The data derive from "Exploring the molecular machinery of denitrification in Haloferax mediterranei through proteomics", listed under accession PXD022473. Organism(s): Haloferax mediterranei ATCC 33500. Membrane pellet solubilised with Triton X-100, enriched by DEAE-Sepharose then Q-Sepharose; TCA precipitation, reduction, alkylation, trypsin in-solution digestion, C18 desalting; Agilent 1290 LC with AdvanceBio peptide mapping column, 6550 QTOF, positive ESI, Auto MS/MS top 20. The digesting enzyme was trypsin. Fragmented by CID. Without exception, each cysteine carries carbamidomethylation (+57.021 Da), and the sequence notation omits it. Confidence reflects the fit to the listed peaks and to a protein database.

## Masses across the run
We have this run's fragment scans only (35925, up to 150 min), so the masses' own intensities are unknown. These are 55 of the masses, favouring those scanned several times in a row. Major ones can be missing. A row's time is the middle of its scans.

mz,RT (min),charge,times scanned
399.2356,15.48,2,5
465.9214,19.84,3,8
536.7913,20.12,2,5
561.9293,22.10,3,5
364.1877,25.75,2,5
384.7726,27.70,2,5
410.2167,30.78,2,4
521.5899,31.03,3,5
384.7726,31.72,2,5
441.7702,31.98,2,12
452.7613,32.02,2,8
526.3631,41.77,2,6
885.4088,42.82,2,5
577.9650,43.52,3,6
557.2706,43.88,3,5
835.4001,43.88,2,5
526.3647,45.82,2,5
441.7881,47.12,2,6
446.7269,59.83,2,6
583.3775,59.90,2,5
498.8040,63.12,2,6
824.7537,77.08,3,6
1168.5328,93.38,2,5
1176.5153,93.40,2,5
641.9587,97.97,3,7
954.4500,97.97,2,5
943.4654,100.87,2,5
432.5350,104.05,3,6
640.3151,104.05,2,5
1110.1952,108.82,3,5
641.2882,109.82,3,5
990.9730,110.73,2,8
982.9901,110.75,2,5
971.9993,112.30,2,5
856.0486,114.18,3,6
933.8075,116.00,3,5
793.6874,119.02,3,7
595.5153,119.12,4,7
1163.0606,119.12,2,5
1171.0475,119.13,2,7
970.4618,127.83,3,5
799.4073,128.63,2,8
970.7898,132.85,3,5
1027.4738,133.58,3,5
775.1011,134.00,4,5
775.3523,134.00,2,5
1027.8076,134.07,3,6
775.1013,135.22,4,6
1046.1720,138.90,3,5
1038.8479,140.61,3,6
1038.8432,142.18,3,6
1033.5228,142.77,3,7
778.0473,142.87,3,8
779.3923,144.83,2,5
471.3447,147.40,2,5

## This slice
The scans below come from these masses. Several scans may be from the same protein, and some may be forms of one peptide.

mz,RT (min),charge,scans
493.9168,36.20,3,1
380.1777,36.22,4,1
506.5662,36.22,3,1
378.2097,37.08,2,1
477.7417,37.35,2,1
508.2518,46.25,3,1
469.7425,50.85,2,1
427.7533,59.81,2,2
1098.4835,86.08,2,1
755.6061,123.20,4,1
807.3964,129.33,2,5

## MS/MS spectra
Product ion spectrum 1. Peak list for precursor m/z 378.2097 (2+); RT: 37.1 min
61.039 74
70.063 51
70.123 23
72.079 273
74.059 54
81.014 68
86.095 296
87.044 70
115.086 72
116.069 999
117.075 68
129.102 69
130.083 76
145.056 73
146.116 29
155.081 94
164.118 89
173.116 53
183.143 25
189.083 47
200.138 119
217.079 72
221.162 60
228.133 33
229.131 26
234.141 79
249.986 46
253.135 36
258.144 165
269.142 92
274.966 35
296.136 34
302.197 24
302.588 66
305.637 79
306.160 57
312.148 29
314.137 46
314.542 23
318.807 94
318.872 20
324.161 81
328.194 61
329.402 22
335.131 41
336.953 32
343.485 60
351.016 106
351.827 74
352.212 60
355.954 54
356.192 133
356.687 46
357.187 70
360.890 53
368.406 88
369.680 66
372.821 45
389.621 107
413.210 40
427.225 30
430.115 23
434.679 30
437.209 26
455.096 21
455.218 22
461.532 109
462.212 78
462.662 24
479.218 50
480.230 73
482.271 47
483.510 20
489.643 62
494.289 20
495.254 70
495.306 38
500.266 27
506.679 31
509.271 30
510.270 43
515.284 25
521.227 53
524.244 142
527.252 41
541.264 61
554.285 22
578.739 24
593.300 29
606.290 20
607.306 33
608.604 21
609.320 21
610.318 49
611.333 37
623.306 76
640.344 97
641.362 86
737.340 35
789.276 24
Possible sequences:
* NIQANVP	fairly high
From: NADH dehydrogenase, subunit CD (Ubiquinone) (nuoCD, I3R386)
Matched peaks: imm(P) 70.06 | imm(V) 72.08 | imm(L/I) 86.10 | y(1) 116.07 | a(2) 200.14 | b(2) 228.13 | a(3) 328.19 | b(3) 356.19 | int(QANV) 413.21 | b(4) 427.23 | b(5)-NH3 524.24 | b(5) 541.26 | b(6)-NH3 623.31 | b(6) 640.34 | y(6) 641.36

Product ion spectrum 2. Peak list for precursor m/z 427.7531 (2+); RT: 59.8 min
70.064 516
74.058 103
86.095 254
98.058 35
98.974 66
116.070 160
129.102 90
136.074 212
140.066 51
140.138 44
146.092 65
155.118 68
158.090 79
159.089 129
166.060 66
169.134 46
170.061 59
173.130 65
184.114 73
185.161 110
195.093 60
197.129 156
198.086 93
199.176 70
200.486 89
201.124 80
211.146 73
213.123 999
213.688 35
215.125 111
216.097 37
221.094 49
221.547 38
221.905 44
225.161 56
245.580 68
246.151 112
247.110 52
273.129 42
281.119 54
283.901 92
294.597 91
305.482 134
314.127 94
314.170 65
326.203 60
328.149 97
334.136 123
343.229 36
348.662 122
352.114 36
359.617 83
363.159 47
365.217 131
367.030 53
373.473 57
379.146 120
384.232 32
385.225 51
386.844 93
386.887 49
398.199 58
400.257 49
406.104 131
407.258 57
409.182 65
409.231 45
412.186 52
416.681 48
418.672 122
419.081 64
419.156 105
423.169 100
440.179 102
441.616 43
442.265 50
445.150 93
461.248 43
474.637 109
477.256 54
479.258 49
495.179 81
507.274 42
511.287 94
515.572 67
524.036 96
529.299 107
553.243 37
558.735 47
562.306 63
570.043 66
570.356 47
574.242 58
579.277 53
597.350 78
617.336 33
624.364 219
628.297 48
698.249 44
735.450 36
Possible sequences:
* TVGTGILPP	high
From: NADH dehydrogenase, subunit CD (Ubiquinone) (nuoCD, I3R386)
Matched peaks: imm(P) 70.06 | imm(L/I) 86.10 | y(1) 116.07 | a(2) 173.13 | int(GTG-H2O) 198.09 | b(2) 201.12 | y(2) 213.12 | int(GTG) 216.10 | y(3) 326.20 | b(5)-H2O 398.20 | b(6)-H2O 511.29 | b(6) 529.30 | y(6) 597.35 | b(7)-H2O 624.36 | y(8)-H2O 735.45

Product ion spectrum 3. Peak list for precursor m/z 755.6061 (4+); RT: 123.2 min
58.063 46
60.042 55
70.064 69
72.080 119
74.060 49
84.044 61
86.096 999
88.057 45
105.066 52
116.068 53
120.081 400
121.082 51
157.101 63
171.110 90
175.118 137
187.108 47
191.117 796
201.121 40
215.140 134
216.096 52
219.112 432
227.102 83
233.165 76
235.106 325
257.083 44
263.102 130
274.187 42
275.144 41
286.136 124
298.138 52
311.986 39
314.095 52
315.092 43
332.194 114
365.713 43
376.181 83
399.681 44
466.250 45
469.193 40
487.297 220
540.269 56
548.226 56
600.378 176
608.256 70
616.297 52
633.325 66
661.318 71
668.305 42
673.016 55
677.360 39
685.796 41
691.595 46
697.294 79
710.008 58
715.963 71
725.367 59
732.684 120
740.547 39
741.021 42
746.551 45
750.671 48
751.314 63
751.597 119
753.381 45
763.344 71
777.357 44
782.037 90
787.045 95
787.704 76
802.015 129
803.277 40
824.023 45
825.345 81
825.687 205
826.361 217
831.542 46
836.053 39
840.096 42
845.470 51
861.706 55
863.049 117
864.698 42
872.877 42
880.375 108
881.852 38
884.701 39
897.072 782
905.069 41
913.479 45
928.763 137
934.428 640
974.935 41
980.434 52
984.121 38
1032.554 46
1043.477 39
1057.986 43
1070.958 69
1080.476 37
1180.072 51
Possible sequences:
* DFLDGLPEALEEYHDMITSNEILQAR	fairly high
From: NADH dehydrogenase, subunit CD (Ubiquinone) (nuoCD, I3R386)
Matched peaks: imm(P) 70.06 | imm(T) 74.06 | imm(E-H2O) 84.04 | imm(L/I) 86.10 | imm(F) 120.08 | y(1) 175.12 | a(2) 235.11 | b(2) 263.10 | int(LDG) 286.14 | int(PEA) 298.14 | b(3) 376.18 | y(4) 487.30 | b(5) 548.23 | y(5) 600.38 | a(6) 633.33 | b(6) 661.32 | y(20)³⁺ 787.05 | b(15)²⁺ 872.88 | y(8)-NH3 913.48 | y(16)²⁺ 974.94 | y(18)-H2O²⁺ 1057.99 | y(20)²⁺ 1180.07

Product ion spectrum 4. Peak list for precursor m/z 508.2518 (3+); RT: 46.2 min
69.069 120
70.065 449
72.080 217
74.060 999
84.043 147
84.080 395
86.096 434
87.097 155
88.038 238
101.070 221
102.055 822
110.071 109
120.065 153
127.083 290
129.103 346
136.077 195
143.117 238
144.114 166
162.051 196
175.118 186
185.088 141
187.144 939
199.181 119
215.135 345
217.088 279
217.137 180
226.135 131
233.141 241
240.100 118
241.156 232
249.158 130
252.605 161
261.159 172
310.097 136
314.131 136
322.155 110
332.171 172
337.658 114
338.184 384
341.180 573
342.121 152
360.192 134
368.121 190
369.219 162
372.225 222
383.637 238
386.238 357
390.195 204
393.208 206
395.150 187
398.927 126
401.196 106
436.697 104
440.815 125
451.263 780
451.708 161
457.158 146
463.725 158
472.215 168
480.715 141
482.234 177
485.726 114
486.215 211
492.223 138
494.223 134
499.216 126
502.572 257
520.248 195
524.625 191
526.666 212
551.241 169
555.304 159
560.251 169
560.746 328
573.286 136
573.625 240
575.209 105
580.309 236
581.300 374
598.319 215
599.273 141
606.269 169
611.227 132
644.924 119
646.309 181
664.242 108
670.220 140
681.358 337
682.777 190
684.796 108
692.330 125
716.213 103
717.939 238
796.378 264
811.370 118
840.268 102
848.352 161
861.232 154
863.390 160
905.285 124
Possible sequences:
* TLK[Carbamyl]PDEDTEIYR	medium
* [Carbamyl]-TLKPDEDTEIYR	very low
From: NADH dehydrogenase, subunit CD (Ubiquinone) (nuoCD, I3R386)
Matched peaks, taking the likeliest candidate: imm(P) 70.07 | a(1) 74.06 | imm(E-H2O) 84.04 | imm(L/I) 86.10 | imm(D) 88.04 | imm(E) 102.06 | imm(Y) 136.08 | y(1) 175.12 | a(2) 187.14 | b(2) 215.14 | y(3)²⁺ 226.14 | b(4)-H2O²⁺ 233.14 | y(5)-H2O²⁺ 332.17 | y(2) 338.18 | y(5)²⁺ 341.18 | b(3)-NH3 369.22 | b(3) 386.24 | y(3) 451.26 | int(PDED) 457.16 | b(8)²⁺ 472.22 | prec-NH3³⁺ 502.57 | y(9)-H2O²⁺ 560.25 | y(9)-NH3²⁺ 560.75 | y(4) 580.31 | b(5)-NH3 581.30 | b(5) 598.32 | y(5) 681.36 | y(6) 796.38

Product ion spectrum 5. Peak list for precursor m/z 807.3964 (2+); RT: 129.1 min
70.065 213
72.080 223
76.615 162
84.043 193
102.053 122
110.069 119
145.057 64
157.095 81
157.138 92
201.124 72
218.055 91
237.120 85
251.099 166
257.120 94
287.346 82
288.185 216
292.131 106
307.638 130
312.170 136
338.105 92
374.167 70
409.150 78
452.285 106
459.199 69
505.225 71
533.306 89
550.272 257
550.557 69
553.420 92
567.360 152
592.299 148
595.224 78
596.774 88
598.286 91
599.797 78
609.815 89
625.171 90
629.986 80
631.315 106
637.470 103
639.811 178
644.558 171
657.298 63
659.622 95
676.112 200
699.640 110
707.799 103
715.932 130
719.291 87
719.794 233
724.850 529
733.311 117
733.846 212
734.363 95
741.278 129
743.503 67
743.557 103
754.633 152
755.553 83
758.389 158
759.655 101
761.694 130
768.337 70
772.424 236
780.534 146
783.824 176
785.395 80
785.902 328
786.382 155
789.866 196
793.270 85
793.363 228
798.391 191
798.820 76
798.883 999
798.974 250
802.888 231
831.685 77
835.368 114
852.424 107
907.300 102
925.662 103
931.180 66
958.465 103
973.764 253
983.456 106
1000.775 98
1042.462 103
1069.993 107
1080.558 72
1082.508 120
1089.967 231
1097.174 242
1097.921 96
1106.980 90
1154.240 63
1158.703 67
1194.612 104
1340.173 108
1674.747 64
Possible sequences: unidentified

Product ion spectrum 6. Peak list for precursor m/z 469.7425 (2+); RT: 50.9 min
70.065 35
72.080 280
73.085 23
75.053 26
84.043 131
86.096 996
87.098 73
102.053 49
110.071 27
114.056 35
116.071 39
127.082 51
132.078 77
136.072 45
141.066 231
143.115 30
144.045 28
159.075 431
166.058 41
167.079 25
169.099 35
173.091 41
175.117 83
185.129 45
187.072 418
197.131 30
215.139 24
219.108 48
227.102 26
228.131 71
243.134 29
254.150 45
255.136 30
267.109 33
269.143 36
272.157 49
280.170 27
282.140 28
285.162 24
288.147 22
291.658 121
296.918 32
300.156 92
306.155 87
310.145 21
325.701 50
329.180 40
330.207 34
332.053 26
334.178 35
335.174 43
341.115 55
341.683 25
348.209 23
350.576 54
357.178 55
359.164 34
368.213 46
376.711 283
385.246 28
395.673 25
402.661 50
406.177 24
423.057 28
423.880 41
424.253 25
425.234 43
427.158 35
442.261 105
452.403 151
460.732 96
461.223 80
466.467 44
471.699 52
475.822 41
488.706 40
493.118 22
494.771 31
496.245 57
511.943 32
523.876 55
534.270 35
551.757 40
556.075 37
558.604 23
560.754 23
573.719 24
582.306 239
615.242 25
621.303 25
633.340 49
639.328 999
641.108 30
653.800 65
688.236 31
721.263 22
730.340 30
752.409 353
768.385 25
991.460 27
Possible sequences:
* GELGIYMR	fairly high
From: NADH dehydrogenase, subunit CD (Ubiquinone) (nuoCD, I3R386)
Matched peaks: imm(E-H2O) 84.04 | imm(L/I) 86.10 | imm(L/I) M+1 87.10 | a(2) 159.08 | y(1) 175.12 | b(2) 187.07 | int(EL-CO) 215.14 | int(EL) 243.13 | a(3) 272.16 | b(3)-H2O 282.14 | y(2)-H2O 288.15 | y(4)²⁺ 291.66 | b(3) 300.16 | y(2) 306.16 | a(4) 329.18 | int(GIY) 334.18 | b(4) 357.18 | y(6)²⁺ 376.71 | prec-H2O²⁺ 460.73 | prec-NH3²⁺ 461.22 | y(4) 582.31 | y(5) 639.33 | y(6) 752.41

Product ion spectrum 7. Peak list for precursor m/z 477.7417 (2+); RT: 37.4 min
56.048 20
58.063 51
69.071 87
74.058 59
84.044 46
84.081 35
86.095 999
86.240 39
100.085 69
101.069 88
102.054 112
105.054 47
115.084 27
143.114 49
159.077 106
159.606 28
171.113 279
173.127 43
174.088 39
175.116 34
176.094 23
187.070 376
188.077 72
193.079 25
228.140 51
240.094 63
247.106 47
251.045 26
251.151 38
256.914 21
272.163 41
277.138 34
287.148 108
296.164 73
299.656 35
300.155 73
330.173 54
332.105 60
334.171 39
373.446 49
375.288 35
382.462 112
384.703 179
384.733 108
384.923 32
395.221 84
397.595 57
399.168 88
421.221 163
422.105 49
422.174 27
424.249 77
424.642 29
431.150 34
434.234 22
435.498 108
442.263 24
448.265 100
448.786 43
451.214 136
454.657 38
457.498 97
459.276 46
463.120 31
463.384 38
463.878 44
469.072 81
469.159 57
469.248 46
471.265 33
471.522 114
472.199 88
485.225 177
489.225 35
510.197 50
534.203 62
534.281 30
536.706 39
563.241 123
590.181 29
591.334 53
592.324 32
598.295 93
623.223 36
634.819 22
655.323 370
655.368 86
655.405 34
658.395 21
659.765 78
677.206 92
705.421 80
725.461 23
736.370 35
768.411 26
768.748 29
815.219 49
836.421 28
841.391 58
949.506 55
Compared with scan 6, the neutral mass is about 16.00 Da heavier. Shared peaks include scan 6's b(2), b(3) and y(1). Moved by the same mass, divided by the ion's charge: that scan's y(4) to 598.30, y(4)²⁺ to 299.66, y(5) to 655.32, y(6) to 768.41, y(6)²⁺ to 384.70.
Possible sequences:
* GELGIYM[Oxidation]R	fairly high
From: NADH dehydrogenase, subunit CD (Ubiquinone) (nuoCD, I3R386)
Matched peaks: imm(E-H2O) 84.04 | imm(L/I) 86.10 | imm(E) 102.05 | a(2) 159.08 | y(1) 175.12 | b(2) 187.07 | a(3) 272.16 | y(4)²⁺ 299.66 | b(3) 300.16 | y(6)²⁺ 384.70 | y(3)-CH4SO 421.22 | y(3) 485.23 | y(4) 598.30 | y(5) 655.32 | y(6) 768.41

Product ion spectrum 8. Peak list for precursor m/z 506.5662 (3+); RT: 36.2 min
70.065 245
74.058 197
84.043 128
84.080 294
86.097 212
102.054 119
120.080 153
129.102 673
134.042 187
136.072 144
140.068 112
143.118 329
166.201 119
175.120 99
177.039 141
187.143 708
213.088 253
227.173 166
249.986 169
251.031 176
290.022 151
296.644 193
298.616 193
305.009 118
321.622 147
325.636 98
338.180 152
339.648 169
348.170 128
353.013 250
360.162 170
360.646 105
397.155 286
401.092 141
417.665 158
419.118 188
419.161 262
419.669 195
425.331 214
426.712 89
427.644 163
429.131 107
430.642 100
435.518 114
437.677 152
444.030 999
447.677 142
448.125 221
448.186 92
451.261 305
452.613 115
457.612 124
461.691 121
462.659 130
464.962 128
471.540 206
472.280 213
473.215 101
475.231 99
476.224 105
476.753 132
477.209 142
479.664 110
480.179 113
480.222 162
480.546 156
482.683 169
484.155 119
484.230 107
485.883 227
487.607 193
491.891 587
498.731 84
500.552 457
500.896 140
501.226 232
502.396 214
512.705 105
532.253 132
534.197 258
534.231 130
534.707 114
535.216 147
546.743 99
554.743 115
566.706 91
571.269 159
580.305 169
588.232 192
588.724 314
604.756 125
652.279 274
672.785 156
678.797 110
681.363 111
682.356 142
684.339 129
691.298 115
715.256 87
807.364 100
Possible sequences:
* TLKPDEDTEIYR + a calcium ion in place of two protons (+37.947 Da) (site open)	medium
From: NADH dehydrogenase, subunit CD (Ubiquinone) (nuoCD, I3R386), if the peptide is right
Matched peaks: imm(P) 70.07 | imm(E-H2O) 84.04 | imm(K-NH3) 84.08 | imm(L/I) 86.10 | imm(E) 102.05 | imm(Y) 136.07 | y(1) 175.12 | a(2) 187.14 | y(2) 338.18 | y(6)²⁺ 417.67 | b(7)²⁺ 419.16 | y(3) 451.26 | prec-H2O³⁺ 500.55 | prec-NH3³⁺ 500.90 | prec-NH3³⁺ M+1 501.23 | y(4) 580.31 | y(9)²⁺ 588.23 | y(10)²⁺ 652.28 | y(5) 681.36 | b(6) 684.34

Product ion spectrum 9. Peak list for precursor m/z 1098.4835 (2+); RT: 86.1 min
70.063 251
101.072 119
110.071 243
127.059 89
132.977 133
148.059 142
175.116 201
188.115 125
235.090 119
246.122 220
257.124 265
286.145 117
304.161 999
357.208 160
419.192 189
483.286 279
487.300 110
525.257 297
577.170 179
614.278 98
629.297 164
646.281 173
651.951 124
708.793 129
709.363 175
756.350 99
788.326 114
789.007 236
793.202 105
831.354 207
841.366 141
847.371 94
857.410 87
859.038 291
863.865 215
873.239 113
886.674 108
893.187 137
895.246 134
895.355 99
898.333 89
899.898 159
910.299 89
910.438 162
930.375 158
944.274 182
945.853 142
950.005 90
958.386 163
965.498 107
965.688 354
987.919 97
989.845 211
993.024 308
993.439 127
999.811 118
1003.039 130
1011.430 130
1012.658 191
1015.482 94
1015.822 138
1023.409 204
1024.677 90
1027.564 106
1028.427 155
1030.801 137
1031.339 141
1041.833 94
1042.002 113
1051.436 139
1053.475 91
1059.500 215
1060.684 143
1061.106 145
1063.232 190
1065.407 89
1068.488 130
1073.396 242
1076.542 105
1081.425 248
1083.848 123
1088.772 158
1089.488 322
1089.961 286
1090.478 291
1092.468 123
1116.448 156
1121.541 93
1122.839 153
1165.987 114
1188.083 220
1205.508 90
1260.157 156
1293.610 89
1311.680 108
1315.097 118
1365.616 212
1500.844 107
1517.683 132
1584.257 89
Possible sequences:
* IIQQCVDLLEDWPEDER and a calcium ion in place of two protons (+37.947 Da), position not fixed by the fragments	low
From: NADH dehydrogenase, subunit CD (Ubiquinone) (nuoCD, I3R386), if the peptide is right
Matched peaks: imm(P) 70.06 | y(1) 175.12 | y(2)-H2O 286.15 | y(2) 304.16 | y(3) 419.19 | b(4) 483.29 | y(6) 831.35 | b(7) 895.36 | prec-H2O²⁺ 1089.49 | prec-NH3²⁺ 1089.96 | b(9) 1121.54 | b(11) 1365.62

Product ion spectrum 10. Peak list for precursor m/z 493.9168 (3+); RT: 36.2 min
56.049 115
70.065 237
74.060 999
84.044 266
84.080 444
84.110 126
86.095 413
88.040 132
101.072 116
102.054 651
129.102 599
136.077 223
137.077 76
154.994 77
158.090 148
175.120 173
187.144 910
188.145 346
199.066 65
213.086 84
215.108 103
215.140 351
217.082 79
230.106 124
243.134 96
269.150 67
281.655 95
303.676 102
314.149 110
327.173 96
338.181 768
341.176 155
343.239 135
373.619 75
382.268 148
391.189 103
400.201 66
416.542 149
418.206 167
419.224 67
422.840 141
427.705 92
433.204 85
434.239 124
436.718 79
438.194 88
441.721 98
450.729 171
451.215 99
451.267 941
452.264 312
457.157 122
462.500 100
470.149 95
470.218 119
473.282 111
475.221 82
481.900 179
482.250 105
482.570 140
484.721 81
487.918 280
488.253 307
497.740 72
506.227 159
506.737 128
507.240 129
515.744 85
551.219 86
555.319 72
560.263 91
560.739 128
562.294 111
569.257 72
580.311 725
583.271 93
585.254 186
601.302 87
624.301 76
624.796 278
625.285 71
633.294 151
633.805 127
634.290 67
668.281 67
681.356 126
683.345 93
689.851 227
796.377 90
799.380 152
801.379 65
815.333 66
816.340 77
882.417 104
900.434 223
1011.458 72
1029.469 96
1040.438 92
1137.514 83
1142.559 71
Possible sequences:
* TLKPDEDTEIYR	high
From: NADH dehydrogenase, subunit CD (Ubiquinone) (nuoCD, I3R386)
Matched peaks: imm(P) 70.07 | a(1) 74.06 | imm(E-H2O) 84.04 | imm(K-NH3) 84.08 | imm(L/I) 86.10 | imm(D) 88.04 | imm(E) 102.05 | imm(Y) 136.08 | y(1)-NH3 158.09 | y(1) 175.12 | a(2) 187.14 | int(PD) 213.09 | b(2) 215.14 | int(DT) 217.08 | int(EI) 243.13 | y(4)-H2O²⁺ 281.66 | y(2) 338.18 | y(5)²⁺ 341.18 | b(3) 343.24 | b(7)-H2O²⁺ 391.19 | b(7)²⁺ 400.20 | y(3)-NH3 434.24 | b(8)-H2O²⁺ 441.72 | y(3) 451.27 | int(PDED) 457.16 | prec-H2O³⁺ 487.92 | prec-H2O³⁺ M+1 488.25 | b(9)-H2O²⁺ 506.23 | b(9)-NH3²⁺ 506.74 | b(9)-NH3²⁺ M+1 507.24 | b(5) 555.32 | y(9)-NH3²⁺ 560.74 | y(4)-H2O 562.29 | y(9)²⁺ 569.26 | y(4) 580.31 | y(10)-H2O²⁺ 624.30 | y(10)-NH3²⁺ 624.80 | y(10)²⁺ 633.29 | y(5) 681.36 | y(11)²⁺ 689.85 | y(6) 796.38 | b(7) 799.38 | b(8)-H2O 882.42 | b(8) 900.43 | b(9)-H2O 1011.46 | b(9) 1029.47 | y(8) 1040.44 | y(9) 1137.51 | b(10) 1142.56

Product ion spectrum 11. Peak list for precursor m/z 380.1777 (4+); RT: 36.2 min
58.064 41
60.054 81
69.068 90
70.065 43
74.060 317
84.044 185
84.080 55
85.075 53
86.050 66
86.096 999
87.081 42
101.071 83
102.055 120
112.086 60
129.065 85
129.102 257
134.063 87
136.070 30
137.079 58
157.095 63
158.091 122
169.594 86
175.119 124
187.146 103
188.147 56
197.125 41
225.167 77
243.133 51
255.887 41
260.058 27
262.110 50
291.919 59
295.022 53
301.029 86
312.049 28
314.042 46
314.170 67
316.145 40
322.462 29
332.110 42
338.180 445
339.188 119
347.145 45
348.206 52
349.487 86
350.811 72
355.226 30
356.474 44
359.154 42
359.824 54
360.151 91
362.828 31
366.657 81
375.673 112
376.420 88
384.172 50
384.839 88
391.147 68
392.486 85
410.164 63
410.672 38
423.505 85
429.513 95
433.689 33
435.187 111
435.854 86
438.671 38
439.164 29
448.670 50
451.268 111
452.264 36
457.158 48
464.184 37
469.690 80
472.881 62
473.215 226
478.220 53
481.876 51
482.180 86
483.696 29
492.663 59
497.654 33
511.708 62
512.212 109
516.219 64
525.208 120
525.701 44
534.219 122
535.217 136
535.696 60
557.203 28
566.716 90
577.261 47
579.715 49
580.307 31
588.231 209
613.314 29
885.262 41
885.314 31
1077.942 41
Relative to scan 10, the neutral mass is about 37.95 Da heavier. Recurring here: scan 10's y(1), y(2), y(3) and y(4). Shifted by that mass, divided by the ion's charge: that scan's y(9)²⁺ to 588.23.
Possible sequences:
* TLKPDEDTEIYR and a potassium ion in place of a proton (+37.956 Da), position not fixed by the fragments	fairly high
From: NADH dehydrogenase, subunit CD (Ubiquinone) (nuoCD, I3R386)
Matched peaks: imm(P) 70.07 | a(1) 74.06 | imm(E-H2O) 84.04 | imm(K-NH3) 84.08 | imm(L/I) 86.10 | imm(E) 102.06 | imm(R-NH3) 112.09 | y(1)-NH3 158.09 | y(2)²⁺ 169.59 | y(1) 175.12 | a(2) 187.15 | b(2)-H2O 197.13 | y(2) 338.18 | prec-H2O⁴⁺ 375.67 | b(7)-H2O²⁺ 410.16 | y(10)³⁺ 435.19 | y(3) 451.27 | b(8)²⁺ 469.69 | y(11)³⁺ 472.88 | b(9)-H2O²⁺ 525.21 | b(9)-NH3²⁺ 525.70 | b(9)²⁺ 534.22 | y(9)-NH3²⁺ 579.72 | y(4) 580.31 | y(9)²⁺ 588.23

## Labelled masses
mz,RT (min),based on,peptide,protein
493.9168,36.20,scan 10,TLKPDEDTEIYR,nuoCD
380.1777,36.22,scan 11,TLKPDEDTEIYR with a potassium ion in place of a proton (+37.956 Da); the site is not settled,nuoCD
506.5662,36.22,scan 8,TLKPDEDTEIYR with a calcium ion in place of two protons (+37.947 Da); the site is not settled (uncertain),"nuoCD, if the peptide is right"
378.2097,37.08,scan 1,NIQANVP,nuoCD
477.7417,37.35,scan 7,GELGIYM[Oxidation]R,nuoCD
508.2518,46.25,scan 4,TLK[Carbamyl]PDEDTEIYR (site uncertain),nuoCD
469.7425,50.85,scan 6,GELGIYMR,nuoCD
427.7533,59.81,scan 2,TVGTGILPP,nuoCD
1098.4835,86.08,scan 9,IIQQCVDLLEDWPEDER with a calcium ion in place of two protons (+37.947 Da) (unlocalised) (only a guess),"nuoCD, if the peptide is right"
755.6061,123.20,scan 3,DFLDGLPEALEEYHDMITSNEILQAR,nuoCD
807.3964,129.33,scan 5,not assigned,-

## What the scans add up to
- Scans 1, 2, 3, 4, 6, 7, 10 and 11: 5 peptides of NADH dehydrogenase, subunit CD (Ubiquinone) (nuoCD, I3R386). These scans cover residues 359-393, 473-479, 481-492 and 499-506 of its 557 residues. Scans 8 and 9 may belong here too.